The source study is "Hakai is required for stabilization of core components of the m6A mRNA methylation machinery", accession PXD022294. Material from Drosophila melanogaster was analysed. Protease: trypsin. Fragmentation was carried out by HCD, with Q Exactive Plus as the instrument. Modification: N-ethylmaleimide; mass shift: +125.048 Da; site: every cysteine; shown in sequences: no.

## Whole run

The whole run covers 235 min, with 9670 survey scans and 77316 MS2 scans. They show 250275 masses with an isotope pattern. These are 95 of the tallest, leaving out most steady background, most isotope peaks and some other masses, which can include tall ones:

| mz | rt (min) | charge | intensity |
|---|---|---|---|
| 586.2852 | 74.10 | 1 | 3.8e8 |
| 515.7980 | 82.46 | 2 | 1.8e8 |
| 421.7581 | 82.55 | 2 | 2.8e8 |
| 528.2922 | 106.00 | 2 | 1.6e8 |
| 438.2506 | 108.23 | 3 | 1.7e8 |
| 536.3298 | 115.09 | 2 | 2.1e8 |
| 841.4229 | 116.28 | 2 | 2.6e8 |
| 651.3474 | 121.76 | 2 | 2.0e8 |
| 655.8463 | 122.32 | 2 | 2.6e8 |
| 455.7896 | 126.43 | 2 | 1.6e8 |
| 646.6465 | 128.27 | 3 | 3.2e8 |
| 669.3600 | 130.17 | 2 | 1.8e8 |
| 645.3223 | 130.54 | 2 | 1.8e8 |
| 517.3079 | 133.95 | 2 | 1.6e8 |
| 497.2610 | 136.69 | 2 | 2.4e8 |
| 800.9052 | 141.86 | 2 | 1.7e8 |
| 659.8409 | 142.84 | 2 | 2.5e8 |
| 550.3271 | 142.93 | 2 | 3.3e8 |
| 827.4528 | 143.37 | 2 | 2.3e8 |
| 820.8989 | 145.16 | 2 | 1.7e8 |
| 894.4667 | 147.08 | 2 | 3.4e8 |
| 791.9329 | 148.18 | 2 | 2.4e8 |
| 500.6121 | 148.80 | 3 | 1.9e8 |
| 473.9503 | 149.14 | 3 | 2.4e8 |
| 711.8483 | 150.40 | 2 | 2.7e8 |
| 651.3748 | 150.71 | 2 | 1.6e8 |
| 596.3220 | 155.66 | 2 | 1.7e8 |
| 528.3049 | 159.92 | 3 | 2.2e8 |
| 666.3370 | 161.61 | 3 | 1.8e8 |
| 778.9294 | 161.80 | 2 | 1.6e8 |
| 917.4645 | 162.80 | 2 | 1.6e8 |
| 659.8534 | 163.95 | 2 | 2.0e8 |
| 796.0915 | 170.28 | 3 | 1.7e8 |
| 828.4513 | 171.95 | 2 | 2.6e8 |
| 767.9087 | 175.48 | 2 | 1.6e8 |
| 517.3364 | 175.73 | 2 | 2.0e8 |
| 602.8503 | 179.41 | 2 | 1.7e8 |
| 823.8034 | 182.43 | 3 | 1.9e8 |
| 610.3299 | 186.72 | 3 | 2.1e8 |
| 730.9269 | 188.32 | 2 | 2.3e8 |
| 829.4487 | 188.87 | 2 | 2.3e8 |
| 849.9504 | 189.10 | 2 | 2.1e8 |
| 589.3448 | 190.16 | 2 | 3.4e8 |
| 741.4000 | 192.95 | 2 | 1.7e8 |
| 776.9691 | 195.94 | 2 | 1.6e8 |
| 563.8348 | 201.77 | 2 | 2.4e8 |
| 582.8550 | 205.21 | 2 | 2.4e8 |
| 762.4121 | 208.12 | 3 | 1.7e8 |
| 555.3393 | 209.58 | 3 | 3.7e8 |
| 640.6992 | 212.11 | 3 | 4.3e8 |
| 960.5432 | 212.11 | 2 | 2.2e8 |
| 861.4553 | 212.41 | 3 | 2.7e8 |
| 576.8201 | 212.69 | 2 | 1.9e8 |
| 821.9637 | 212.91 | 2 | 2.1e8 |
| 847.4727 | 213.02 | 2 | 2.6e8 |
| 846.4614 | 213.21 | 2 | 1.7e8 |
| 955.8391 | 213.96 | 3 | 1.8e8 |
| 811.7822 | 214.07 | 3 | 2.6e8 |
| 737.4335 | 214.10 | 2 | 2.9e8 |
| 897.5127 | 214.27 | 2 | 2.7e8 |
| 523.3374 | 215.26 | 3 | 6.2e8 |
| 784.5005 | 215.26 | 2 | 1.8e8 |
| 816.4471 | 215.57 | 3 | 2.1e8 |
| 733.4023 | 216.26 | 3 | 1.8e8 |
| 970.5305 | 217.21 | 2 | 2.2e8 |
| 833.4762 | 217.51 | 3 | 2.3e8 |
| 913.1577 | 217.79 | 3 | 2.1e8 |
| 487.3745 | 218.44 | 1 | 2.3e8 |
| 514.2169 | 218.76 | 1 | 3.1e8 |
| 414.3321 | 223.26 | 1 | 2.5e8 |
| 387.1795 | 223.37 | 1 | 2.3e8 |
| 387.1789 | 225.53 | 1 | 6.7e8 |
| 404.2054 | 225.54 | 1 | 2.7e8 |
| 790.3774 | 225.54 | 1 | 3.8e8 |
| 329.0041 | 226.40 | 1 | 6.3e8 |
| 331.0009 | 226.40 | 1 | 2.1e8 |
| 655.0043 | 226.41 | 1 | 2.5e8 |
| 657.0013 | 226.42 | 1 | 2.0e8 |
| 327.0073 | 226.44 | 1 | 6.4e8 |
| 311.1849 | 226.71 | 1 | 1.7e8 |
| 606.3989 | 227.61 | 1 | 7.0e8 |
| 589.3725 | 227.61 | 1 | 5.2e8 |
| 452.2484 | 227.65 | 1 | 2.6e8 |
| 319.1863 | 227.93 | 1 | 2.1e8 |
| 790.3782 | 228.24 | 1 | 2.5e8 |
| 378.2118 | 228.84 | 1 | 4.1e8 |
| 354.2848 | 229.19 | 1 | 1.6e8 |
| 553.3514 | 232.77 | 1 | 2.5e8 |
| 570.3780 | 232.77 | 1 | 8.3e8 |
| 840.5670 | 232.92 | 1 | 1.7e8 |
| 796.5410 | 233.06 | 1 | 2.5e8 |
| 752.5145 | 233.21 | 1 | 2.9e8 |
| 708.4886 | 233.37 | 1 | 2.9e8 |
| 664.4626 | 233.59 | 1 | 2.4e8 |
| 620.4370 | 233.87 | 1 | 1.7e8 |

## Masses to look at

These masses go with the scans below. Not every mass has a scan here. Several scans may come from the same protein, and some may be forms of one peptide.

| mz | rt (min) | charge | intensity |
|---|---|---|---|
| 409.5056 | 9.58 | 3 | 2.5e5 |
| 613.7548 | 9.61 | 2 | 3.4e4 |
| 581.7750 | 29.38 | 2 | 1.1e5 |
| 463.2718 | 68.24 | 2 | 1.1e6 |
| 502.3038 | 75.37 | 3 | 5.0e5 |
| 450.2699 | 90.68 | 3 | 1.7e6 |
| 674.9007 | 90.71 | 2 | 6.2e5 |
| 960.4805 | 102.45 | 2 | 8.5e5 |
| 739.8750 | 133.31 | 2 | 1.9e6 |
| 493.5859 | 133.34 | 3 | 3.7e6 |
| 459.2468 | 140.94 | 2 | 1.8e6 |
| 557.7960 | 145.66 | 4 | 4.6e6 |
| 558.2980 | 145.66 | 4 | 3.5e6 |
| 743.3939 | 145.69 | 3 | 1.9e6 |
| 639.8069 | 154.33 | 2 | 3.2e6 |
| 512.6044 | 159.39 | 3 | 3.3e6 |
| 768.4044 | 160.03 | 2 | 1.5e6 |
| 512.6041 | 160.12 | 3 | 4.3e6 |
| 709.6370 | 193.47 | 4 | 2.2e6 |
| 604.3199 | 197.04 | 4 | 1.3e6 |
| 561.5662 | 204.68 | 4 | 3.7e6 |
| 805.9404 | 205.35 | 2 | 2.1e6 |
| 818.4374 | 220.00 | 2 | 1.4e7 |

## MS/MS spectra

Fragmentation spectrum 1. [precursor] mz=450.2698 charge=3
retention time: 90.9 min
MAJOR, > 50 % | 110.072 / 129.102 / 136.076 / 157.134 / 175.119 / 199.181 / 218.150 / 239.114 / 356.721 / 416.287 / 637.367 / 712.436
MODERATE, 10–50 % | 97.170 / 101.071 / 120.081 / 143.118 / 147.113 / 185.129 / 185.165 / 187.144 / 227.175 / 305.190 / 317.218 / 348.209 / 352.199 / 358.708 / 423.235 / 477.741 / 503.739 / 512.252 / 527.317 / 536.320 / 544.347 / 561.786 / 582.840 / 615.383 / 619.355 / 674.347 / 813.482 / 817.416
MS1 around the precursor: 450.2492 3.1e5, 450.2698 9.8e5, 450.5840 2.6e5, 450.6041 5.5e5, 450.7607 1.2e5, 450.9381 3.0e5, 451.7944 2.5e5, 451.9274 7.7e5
Interpreted peaks:
m/z 101.071: immonium Q
m/z 110.072: immonium H
m/z 129.102: y1-H2O
m/z 147.113: y1
m/z 157.134: a2
m/z 185.129: b2
m/z 218.150: y2
m/z 239.114: int. TH
m/z 317.218: y3
m/z 348.209: y7-NH3²⁺
m/z 352.199: int. LTH
m/z 356.721: y7²⁺
m/z 358.708: b7-H2O²⁺
m/z 416.287: y4
m/z 423.235: b4
m/z 527.317: y5-NH3
m/z 536.320: b5
m/z 544.347: y5
m/z 582.840: y11²⁺
m/z 615.383: y6
m/z 619.355: b6-H2O
m/z 637.367: b6
m/z 712.436: y7
m/z 813.482: y8
Top hit: ALTHITPAQVVAK 0.99
Source protein: FI03643p (polybromo-RA, B7FNJ0)

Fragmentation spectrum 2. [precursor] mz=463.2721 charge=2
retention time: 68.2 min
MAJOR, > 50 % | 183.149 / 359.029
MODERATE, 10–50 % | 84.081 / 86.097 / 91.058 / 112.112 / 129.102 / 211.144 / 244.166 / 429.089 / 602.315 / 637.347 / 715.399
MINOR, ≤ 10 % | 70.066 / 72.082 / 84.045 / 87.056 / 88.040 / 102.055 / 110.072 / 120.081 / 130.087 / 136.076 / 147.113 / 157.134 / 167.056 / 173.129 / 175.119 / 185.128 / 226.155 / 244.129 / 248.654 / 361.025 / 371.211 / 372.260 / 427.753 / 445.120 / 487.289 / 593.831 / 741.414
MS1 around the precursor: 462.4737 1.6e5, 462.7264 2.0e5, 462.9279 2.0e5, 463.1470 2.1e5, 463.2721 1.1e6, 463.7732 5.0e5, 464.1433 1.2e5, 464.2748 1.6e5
Interpreted peaks: none
Top hit: no reliable match

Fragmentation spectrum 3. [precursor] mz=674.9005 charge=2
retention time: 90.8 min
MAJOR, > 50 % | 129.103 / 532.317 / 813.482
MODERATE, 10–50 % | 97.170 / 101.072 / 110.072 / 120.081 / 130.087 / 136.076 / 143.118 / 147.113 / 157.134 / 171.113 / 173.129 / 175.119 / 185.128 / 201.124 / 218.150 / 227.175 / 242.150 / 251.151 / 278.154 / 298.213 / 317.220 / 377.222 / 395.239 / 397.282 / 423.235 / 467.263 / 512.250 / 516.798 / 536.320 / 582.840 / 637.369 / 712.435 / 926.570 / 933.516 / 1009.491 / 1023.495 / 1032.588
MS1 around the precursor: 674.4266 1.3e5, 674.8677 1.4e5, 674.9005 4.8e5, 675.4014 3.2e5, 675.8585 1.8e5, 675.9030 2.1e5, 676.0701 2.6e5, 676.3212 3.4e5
The same neutral mass as scan 1, at another charge and at about the same time. Recurring here: scan 1's b5, b6, y1, y2, y3, y7, y8 and y11²⁺.
Interpreted peaks:
m/z 101.072: immonium Q
m/z 110.072: immonium H
m/z 129.103: y1-H2O
m/z 130.087: y1-NH3
m/z 143.118: int. VA-CO
m/z 147.113: y1
m/z 157.134: a2
m/z 171.113: int. VA
m/z 185.128: b2
m/z 201.124: y2-NH3
m/z 218.150: y2
m/z 251.151: int. HI
m/z 317.220: y3
m/z 395.239: a4
m/z 423.235: b4
m/z 467.263: b9²⁺
m/z 516.798: b10²⁺
m/z 532.317: y10²⁺
m/z 536.320: b5
m/z 582.840: y11²⁺
m/z 637.369: b6
m/z 712.435: y7
m/z 813.482: y8
m/z 926.570: y9
m/z 933.516: b9
m/z 1032.588: b10
Top hit: ALTHITPAQVVAK 0.99
Source protein: FI03643p (polybromo-RA, B7FNJ0)

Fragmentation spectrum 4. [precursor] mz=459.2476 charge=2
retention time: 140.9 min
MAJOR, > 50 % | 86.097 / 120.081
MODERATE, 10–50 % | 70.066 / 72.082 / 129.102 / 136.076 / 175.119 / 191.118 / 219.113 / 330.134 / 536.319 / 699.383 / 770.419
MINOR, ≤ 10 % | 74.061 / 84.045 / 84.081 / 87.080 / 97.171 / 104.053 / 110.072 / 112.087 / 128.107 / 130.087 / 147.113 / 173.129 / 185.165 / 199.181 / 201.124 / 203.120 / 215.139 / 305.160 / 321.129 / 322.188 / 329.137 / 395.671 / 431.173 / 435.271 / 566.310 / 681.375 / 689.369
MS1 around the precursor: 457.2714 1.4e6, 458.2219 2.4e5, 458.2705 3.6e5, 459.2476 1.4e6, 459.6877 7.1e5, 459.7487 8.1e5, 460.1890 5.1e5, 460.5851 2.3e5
Interpreted peaks:
m/z 74.061: immonium T
m/z 86.097: immonium L/I
m/z 112.087: immonium R-NH3
m/z 120.081: immonium F
m/z 136.076: immonium Y
m/z 175.119: y1
m/z 191.118: a2
m/z 215.139: int. TL
m/z 219.113: b2
m/z 305.160: y2-NH3
m/z 322.188: y2
m/z 435.271: y3
m/z 536.319: y4
m/z 681.375: y5-H2O
m/z 699.383: y5
m/z 770.419: y6
Top hit: FAYTLFR 0.99
Source protein: GPI ethanolamine phosphate transferase 3, catalytic subunit (PIG-O, Q7YU86)

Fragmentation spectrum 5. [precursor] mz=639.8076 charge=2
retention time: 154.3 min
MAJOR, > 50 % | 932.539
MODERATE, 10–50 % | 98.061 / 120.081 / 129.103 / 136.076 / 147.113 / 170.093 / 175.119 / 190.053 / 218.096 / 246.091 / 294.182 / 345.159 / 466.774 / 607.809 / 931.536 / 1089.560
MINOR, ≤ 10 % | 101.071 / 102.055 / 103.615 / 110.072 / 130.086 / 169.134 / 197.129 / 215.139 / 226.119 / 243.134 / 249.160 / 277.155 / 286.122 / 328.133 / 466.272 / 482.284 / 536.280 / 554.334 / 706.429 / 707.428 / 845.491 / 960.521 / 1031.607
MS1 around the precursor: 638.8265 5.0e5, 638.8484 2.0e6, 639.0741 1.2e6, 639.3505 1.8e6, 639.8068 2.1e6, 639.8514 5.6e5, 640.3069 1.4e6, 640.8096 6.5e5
Interpreted peaks:
m/z 102.055: immonium E
m/z 120.081: immonium F
m/z 129.103: y1-H2O
m/z 130.086: y1-NH3
m/z 136.076: immonium Y
m/z 147.113: y1
m/z 190.053: b1
m/z 277.155: y2-NH3
m/z 294.182: y2
m/z 536.280: y8-H2O²⁺
m/z 554.334: y4
m/z 607.809: precursor-CH4SO²⁺
m/z 845.491: y6
m/z 960.521: y7
m/z 1089.560: y8
Top hit: (+42.01)-M(+15.99)EDYKFLFK 0.99
Source protein: Ras-related protein Rab-30 (Rab30, Q9VM50)

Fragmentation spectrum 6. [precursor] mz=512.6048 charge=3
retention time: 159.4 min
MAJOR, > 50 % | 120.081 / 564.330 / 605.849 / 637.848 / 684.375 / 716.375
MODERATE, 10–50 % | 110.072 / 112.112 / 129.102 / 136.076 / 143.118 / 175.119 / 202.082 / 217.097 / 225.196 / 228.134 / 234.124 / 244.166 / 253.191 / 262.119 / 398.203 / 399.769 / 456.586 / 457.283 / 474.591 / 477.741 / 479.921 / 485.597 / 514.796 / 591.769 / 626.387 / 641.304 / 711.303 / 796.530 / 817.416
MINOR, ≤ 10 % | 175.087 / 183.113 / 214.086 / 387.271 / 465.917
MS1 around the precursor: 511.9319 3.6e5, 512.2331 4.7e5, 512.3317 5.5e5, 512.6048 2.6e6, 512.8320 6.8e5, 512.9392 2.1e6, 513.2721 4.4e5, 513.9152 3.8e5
Interpreted peaks:
m/z 120.081: immonium F
m/z 175.119: y1
m/z 234.124: a2
m/z 262.119: b2
m/z 399.769: y6²⁺
m/z 457.283: y7²⁺
m/z 474.591: y11³⁺
m/z 514.796: y8²⁺
m/z 564.330: y9²⁺
m/z 605.849: y10-CH4SO²⁺
m/z 637.848: y10²⁺
Top hit: NFM(+15.99)VDDILQIRR 0.99
Source protein: FI03643p (polybromo-RA, B7FNJ0)

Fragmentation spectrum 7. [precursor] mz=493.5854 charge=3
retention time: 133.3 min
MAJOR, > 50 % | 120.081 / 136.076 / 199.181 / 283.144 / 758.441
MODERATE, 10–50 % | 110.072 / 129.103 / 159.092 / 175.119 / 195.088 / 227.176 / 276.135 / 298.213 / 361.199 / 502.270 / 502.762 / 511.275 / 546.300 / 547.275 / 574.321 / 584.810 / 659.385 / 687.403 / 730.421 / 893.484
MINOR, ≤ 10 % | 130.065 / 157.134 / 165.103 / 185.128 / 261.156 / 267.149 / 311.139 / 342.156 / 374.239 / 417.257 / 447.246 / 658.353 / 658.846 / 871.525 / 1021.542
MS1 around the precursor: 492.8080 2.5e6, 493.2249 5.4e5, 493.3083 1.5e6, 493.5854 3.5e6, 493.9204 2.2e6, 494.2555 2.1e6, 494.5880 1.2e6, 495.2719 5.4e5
Interpreted peaks:
m/z 120.081: immonium F
m/z 136.076: immonium Y
m/z 157.134: int. AL-CO
m/z 175.119: y1
m/z 185.128: int. AL
m/z 276.135: int. FQ
m/z 283.144: a2
m/z 311.139: b2
m/z 417.257: y3
m/z 447.246: y7²⁺
m/z 502.270: y8-H2O²⁺
m/z 502.762: y8-NH3²⁺
m/z 511.275: y8²⁺
m/z 546.300: y4
m/z 584.810: y9²⁺
m/z 659.385: y5
m/z 730.421: y6
m/z 893.484: y7
m/z 1021.542: y8
Top hit: YFFQYALENKR 0.99
Source protein: GPI ethanolamine phosphate transferase 3, catalytic subunit (PIG-O, Q7YU86)

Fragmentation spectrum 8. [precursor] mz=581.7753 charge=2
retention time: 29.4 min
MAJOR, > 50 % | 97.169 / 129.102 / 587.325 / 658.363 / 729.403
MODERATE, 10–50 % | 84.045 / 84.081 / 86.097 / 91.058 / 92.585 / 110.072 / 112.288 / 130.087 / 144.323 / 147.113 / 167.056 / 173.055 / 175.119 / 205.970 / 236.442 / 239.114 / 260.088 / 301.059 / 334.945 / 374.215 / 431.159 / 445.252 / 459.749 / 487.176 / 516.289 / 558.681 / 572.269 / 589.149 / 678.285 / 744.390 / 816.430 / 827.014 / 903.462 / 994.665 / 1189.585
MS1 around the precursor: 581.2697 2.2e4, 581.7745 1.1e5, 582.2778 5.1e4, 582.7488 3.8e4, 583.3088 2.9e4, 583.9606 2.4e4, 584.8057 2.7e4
Interpreted peaks:
m/z 84.045: immonium Q-NH3
m/z 173.055: b2
m/z 175.119: y1
m/z 260.088: b3
m/z 374.215: y3
m/z 445.252: y4
m/z 487.176: b6-H2O
m/z 516.289: y5
m/z 587.325: y6
m/z 658.363: y7
m/z 729.403: y8
m/z 816.430: y9
m/z 903.462: y10
Top hit: DGSSSAAAAAAQR 0.99
Source protein: Ras-related protein Rab-30 (Rab30, Q9VM50)

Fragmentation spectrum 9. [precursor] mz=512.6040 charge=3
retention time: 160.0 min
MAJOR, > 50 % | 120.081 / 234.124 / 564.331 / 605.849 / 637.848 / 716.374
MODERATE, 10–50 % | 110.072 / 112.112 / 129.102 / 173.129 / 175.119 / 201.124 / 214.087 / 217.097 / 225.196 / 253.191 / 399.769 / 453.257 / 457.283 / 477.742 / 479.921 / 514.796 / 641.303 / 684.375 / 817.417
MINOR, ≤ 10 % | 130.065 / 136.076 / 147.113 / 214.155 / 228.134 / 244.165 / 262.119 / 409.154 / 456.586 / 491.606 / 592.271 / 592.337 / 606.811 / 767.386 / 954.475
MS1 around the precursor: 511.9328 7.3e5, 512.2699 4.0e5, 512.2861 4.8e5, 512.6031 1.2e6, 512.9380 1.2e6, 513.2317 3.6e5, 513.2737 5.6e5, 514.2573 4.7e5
Same precursor as scan 6. Shared peaks include that scan's b2, y1, y6²⁺, y7²⁺, y8²⁺, y9²⁺ and y10²⁺.
Interpreted peaks:
m/z 120.081: immonium F
m/z 175.119: y1
m/z 234.124: a2
m/z 262.119: b2
m/z 399.769: y6²⁺
m/z 409.154: b3
m/z 457.283: y7²⁺
m/z 514.796: y8²⁺
m/z 564.331: y9²⁺
m/z 605.849: y10-CH4SO²⁺
m/z 637.848: y10²⁺
Top hit: NFM(+15.99)VDDILQIRR 0.99
Source protein: FI03643p (polybromo-RA, B7FNJ0)

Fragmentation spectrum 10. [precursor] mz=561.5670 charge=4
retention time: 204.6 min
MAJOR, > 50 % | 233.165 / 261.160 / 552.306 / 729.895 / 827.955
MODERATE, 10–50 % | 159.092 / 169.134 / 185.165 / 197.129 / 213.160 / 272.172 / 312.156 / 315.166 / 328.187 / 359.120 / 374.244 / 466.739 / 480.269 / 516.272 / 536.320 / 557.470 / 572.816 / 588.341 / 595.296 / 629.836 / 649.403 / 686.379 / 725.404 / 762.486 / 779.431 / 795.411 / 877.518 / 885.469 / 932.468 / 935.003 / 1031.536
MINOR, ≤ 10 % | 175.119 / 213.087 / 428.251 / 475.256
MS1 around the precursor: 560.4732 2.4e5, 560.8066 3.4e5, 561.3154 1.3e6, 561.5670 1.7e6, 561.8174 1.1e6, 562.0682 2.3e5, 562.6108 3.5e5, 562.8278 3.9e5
Interpreted peaks: none
Top hit: no reliable match

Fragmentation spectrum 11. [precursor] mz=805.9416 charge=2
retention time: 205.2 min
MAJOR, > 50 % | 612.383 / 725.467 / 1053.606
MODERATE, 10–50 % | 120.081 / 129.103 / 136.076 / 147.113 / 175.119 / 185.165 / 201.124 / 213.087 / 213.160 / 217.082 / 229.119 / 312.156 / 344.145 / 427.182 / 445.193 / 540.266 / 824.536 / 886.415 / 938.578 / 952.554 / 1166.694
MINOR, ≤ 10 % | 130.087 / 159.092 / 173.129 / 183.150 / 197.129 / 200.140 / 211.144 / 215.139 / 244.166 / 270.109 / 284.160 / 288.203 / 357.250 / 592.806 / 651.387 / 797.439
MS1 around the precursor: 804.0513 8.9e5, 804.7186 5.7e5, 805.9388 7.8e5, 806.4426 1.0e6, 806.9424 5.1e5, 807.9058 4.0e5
Interpreted peaks:
m/z 175.119: y1
m/z 183.150: int. LP-CO
m/z 185.165: int. VL-CO
m/z 197.129: int. TI-H2O
m/z 201.124: a2
m/z 211.144: int. LP
m/z 213.160: int. VL
m/z 215.139: int. TI
m/z 217.082: int. DT
m/z 229.119: b2
m/z 288.203: y2
m/z 344.145: b3
m/z 427.182: b4-H2O
m/z 445.193: b4
m/z 540.266: b5-H2O
m/z 612.383: y5
m/z 725.467: y6
m/z 824.536: y7
m/z 886.415: b8
m/z 938.578: y8
m/z 1053.606: y9
m/z 1166.694: y10
Top hit: DIDTIDNVLPLNIR 0.99
Source protein: Multidrug resistance protein 1 (MRP1, H8YF98)

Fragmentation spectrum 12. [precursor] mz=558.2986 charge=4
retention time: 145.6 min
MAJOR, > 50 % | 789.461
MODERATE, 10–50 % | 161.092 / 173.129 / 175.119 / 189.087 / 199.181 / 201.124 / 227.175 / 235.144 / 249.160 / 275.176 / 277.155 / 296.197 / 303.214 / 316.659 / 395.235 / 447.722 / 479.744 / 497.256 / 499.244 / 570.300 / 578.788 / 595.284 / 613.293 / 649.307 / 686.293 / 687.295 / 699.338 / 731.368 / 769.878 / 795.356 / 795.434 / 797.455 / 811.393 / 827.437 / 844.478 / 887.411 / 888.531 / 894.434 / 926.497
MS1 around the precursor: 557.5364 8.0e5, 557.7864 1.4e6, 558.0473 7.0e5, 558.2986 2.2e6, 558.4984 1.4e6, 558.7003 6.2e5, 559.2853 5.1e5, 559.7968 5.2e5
Interpreted peaks:
m/z 303.214: y2
m/z 395.235: y6²⁺
m/z 595.284: b6-H2O
m/z 613.293: b6
m/z 789.461: y6
m/z 888.531: y7
Top hit: SSHTVTINGNESIVPEIFRK via the M+2 peak 0.60
Source protein: GPI ethanolamine phosphate transferase 3, catalytic subunit (PIG-O, Q7YU86), if the peptide is right

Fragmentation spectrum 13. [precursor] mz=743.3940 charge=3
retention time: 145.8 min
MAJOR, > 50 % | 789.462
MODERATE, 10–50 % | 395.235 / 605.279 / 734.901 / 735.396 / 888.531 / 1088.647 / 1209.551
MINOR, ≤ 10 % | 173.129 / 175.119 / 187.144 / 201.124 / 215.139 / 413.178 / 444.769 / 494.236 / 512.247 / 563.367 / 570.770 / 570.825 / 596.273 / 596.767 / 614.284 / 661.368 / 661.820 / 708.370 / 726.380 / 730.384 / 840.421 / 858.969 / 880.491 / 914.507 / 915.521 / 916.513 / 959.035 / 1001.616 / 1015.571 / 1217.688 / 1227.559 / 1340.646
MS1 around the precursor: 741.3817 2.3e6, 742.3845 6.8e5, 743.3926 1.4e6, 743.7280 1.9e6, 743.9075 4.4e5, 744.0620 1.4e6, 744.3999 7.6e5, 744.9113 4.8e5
Interpreted peaks:
m/z 173.129: int. TV-CO
m/z 187.144: int. TI-CO
m/z 201.124: int. TV
m/z 215.139: int. TI
m/z 395.235: y6²⁺
m/z 413.178: b4
m/z 444.769: y7²⁺
m/z 494.236: b5-H2O
m/z 512.247: b5
m/z 563.367: y4
m/z 570.770: b11²⁺
m/z 605.279: b12-H2O²⁺
m/z 614.284: b12²⁺
m/z 661.820: b13-H2O²⁺
m/z 708.370: b7-H2O
m/z 726.380: b7
m/z 789.462: y6
m/z 840.421: b8
m/z 858.969: y15²⁺
m/z 888.531: y7
m/z 959.035: y17²⁺
m/z 1001.616: y8
m/z 1088.647: y9
m/z 1209.551: b12-H2O
m/z 1217.688: y10
m/z 1227.559: b12
m/z 1340.646: b13
Top hit: SSHTVTINGNESIVPEIFRK 0.99
Source protein: GPI ethanolamine phosphate transferase 3, catalytic subunit (PIG-O, Q7YU86)

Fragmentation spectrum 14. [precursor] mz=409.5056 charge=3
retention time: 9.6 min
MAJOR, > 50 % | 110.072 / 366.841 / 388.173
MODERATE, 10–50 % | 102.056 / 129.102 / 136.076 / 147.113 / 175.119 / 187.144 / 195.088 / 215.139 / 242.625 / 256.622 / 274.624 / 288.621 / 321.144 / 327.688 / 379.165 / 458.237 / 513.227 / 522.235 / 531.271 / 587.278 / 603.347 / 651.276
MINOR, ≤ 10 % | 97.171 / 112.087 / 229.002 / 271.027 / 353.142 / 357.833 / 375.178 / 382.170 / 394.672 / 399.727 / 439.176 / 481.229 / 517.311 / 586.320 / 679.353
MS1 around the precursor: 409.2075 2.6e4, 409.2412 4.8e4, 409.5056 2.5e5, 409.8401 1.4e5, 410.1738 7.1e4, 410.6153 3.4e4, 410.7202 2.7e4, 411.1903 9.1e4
Interpreted peaks:
m/z 102.056: immonium E
m/z 110.072: immonium H
m/z 112.087: immonium R-NH3
m/z 175.119: y1
m/z 195.088: b2
m/z 288.621: b5²⁺
m/z 353.142: b6²⁺
m/z 375.178: b4-CH4SO
m/z 388.173: precursor-CH4SO³⁺
m/z 394.672: y6²⁺
m/z 439.176: b4
m/z 458.237: y4-CH4SO
m/z 522.235: y4
m/z 587.278: y5-CH4SO
m/z 651.276: y5
Top hit: HGPM(+15.99)HEEM(+15.99)AR 0.99
Source protein: GPI ethanolamine phosphate transferase 3, catalytic subunit (PIG-O, Q7YU86)

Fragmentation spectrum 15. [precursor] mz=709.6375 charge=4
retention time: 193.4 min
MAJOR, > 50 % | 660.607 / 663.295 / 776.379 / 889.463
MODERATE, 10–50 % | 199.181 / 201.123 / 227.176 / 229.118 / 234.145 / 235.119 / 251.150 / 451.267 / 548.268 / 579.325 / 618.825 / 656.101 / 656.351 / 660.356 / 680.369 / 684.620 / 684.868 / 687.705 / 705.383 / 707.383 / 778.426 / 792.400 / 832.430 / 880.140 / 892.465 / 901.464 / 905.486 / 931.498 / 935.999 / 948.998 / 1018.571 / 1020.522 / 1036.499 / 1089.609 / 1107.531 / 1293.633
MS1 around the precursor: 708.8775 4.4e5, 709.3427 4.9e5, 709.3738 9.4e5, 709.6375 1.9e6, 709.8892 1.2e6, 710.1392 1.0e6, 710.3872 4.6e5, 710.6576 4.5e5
Interpreted peaks:
m/z 451.267: y3
m/z 579.325: y4
m/z 660.356: y21⁴⁺
m/z 660.607: y21⁴⁺ isotope
m/z 684.620: y22⁴⁺
m/z 684.868: y22⁴⁺ isotope
m/z 707.383: y5
m/z 778.426: y6
m/z 880.140: y21³⁺
m/z 892.465: y7
m/z 935.999: y15²⁺
m/z 1020.522: y8
m/z 1293.633: y10
Top hit: VPHLNKFQTLLLHSWQNAQQIYR via the M+1 peak 0.90
Source protein: GPI ethanolamine phosphate transferase 3, catalytic subunit (PIG-O, Q7YU86)

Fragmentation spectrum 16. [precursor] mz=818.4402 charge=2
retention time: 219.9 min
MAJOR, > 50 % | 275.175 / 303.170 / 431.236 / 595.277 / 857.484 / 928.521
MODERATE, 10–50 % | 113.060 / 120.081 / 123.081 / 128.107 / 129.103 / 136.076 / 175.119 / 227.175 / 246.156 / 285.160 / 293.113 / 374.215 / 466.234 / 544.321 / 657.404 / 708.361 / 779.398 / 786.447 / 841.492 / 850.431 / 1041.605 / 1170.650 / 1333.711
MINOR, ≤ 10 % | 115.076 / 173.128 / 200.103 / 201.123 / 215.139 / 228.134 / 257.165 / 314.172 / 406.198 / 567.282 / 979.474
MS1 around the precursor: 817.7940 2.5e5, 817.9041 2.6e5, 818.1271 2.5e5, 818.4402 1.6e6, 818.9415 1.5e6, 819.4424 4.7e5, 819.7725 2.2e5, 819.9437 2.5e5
Interpreted peaks:
m/z 120.081: immonium F
m/z 128.107: a1
m/z 136.076: immonium Y
m/z 175.119: y1
m/z 200.103: int. QA
m/z 227.175: int. LI
m/z 246.156: y2
m/z 275.175: a2
m/z 285.160: b2-H2O
m/z 293.113: int. YE
m/z 303.170: b2
m/z 314.172: int. EIA
m/z 374.215: y3
m/z 406.198: int. YEI
m/z 431.236: y4
m/z 466.234: b3
m/z 544.321: y5
m/z 567.282: a4
m/z 595.277: b4
m/z 657.404: y6
m/z 708.361: b5
m/z 779.398: b6
m/z 786.447: y7
m/z 850.431: b7
m/z 857.484: y8
m/z 928.521: y9
m/z 979.474: b8
m/z 1041.605: y10
m/z 1170.650: y11
m/z 1333.711: y12
Top hit: (+42.01)-LFYEIAAELIGQAR 0.85
Source protein: Ras-related protein Rab-30 (Rab30, Q9VM50)

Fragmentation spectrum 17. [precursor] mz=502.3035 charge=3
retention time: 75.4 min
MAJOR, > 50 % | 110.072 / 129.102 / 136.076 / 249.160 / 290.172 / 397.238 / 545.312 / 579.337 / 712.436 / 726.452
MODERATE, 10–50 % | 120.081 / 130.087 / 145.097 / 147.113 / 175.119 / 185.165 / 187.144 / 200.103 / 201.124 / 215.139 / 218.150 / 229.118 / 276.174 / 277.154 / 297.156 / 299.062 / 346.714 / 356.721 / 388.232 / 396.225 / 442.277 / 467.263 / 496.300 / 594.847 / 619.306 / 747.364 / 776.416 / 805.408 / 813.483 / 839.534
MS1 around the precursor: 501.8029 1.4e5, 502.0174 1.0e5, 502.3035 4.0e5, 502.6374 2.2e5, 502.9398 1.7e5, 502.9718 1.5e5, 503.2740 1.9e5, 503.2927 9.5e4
Compared with scan 1, this peptide measures about 156.10 Da heavier. Recurring here: that scan's y1, y2, y7, y7²⁺ and y8. Shifted by that mass: that scan's b4 to 579.337 (b5 here).
Interpreted peaks:
m/z 110.072: immonium H
m/z 129.102: y1-H2O
m/z 130.087: y1-NH3
m/z 147.113: y1
m/z 187.144: int. LT-CO
m/z 200.103: int. AQ
m/z 201.124: y2-NH3
m/z 215.139: int. LT
m/z 218.150: y2
m/z 290.172: b5²⁺
m/z 297.156: int. PAQ
m/z 346.714: b6²⁺
m/z 356.721: y7²⁺
m/z 388.232: b7-H2O²⁺
m/z 396.225: int. PAQV
m/z 397.238: b7²⁺
m/z 442.277: b4
m/z 496.300: precursor-H2O³⁺
m/z 545.312: b10²⁺
m/z 579.337: b5
m/z 594.847: b11²⁺
m/z 712.436: y7
m/z 813.483: y8
Top hit: RALTHITPAQVVAK 0.99
Source protein: FI03643p (polybromo-RA, B7FNJ0)

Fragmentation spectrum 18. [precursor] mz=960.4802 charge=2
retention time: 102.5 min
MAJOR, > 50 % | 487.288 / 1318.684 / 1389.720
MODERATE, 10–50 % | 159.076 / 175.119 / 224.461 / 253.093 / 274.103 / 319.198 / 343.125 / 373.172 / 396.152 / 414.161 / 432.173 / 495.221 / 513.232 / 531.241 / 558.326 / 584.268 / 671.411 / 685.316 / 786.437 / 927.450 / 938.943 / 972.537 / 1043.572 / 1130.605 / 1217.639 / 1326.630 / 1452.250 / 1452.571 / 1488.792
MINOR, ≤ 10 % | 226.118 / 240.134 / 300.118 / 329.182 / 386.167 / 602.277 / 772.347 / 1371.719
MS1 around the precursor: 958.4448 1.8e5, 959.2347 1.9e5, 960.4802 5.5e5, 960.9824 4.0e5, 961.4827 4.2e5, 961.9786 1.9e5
Interpreted peaks:
m/z 159.076: b2
m/z 240.134: int. APA
m/z 274.103: b3
m/z 319.198: y3
m/z 329.182: int. SAVA
m/z 343.125: b4-H2O
m/z 373.172: int. DSAV
m/z 414.161: b5-H2O
m/z 432.173: b5
m/z 487.288: y5
m/z 513.232: b6-H2O
m/z 531.241: b6
m/z 558.326: y6
m/z 584.268: b7-H2O
m/z 602.277: b7
m/z 671.411: y7
m/z 685.316: b8-H2O
m/z 772.347: b9-H2O
m/z 786.437: y8
m/z 972.537: y10
m/z 1043.572: y11
m/z 1130.605: y12
m/z 1217.639: y13
m/z 1318.684: y14
m/z 1371.719: y15-H2O
m/z 1389.720: y15
m/z 1488.792: y16
Top hit: SADSAVATSSASVDIAPAATK 0.99
Source protein: GH01724p (p47, Q7K3Z3)

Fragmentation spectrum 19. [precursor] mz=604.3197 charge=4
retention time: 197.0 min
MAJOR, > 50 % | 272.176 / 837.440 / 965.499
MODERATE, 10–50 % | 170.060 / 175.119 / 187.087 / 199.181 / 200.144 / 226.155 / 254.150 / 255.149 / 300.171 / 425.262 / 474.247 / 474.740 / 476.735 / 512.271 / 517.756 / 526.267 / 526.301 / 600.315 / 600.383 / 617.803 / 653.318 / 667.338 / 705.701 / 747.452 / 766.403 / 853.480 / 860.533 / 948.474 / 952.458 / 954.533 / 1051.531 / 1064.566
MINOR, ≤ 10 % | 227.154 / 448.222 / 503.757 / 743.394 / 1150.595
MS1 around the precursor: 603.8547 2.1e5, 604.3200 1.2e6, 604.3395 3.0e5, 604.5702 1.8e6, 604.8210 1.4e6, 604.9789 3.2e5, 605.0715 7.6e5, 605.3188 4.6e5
Interpreted peaks:
m/z 175.119: y1
m/z 272.176: a2
m/z 300.171: b2
m/z 425.262: y3
m/z 474.740: y7-NH3²⁺
m/z 617.803: b11-NH3²⁺
m/z 653.318: y4
m/z 667.338: b12-NH3²⁺
m/z 705.701: y18³⁺
m/z 743.394: y19³⁺
m/z 766.403: y5
m/z 837.440: y6
m/z 948.474: y7-NH3
m/z 965.499: y7
m/z 1064.566: y8
Top hit: WIGPNLRDQGNVVQALCHLR 0.90
Source protein: FI03643p (polybromo-RA, B7FNJ0)

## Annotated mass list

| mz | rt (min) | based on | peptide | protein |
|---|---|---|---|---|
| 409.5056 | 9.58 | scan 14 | HGPM(+15.99)HEEM(+15.99)AR | PIG-O |
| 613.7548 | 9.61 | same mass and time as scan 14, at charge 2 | HGPM(+15.99)HEEM(+15.99)AR | PIG-O |
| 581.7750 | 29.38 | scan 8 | DGSSSAAAAAAQR | Rab30 |
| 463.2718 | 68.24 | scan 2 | unassigned | - |
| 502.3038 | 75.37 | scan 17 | RALTHITPAQVVAK | polybromo-RA |
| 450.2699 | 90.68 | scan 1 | ALTHITPAQVVAK | polybromo-RA |
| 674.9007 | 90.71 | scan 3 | ALTHITPAQVVAK | polybromo-RA |
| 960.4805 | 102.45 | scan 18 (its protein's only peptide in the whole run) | SADSAVATSSASVDIAPAATK | p47 (rests on one peptide) |
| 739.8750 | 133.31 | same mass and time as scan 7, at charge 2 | YFFQYALENKR | PIG-O |
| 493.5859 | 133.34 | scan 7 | YFFQYALENKR | PIG-O |
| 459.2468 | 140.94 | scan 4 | FAYTLFR | PIG-O |
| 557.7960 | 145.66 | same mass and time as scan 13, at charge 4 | SSHTVTINGNESIVPEIFRK | PIG-O |
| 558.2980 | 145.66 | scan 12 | SSHTVTINGNESIVPEIFRK via the M+2 peak (uncertain) | PIG-O, if the peptide is right |
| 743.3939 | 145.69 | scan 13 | SSHTVTINGNESIVPEIFRK | PIG-O |
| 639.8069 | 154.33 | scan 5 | (+42.01)-M(+15.99)EDYKFLFK | Rab30 |
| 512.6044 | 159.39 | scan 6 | NFM(+15.99)VDDILQIRR | polybromo-RA |
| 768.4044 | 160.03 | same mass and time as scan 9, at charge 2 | NFM(+15.99)VDDILQIRR | polybromo-RA |
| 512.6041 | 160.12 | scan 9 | NFM(+15.99)VDDILQIRR | polybromo-RA |
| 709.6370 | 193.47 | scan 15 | VPHLNKFQTLLLHSWQNAQQIYR via the M+1 peak | PIG-O |
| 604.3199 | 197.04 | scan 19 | WIGPNLRDQGNVVQALCHLR | polybromo-RA |
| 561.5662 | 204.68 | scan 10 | unassigned | - |
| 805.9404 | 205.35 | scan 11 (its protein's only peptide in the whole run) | DIDTIDNVLPLNIR | MRP1 (rests on one peptide) |
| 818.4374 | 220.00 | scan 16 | (+42.01)-LFYEIAAELIGQAR | Rab30 |

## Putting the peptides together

- Scans 1, 3, 6, 9, 17 and 19: 4 peptides of FI03643p (polybromo-RA, B7FNJ0). These scans cover residues 1626-1639 and 1646-1677 of its 1680 residues.
- Scans 4, 7, 13, 14 and 15: 5 peptides of GPI ethanolamine phosphate transferase 3, catalytic subunit (PIG-O, Q7YU86). These scans cover residues 245-254, 358-391, 632-638 and 764-783 of its 1077 residues. Scan 12 may belong here too.
- Scans 5, 8 and 16: 3 peptides of Ras-related protein Rab-30 (Rab30, Q9VM50). These scans cover residues 1-9, 159-172 and 175-187 of its 223 residues.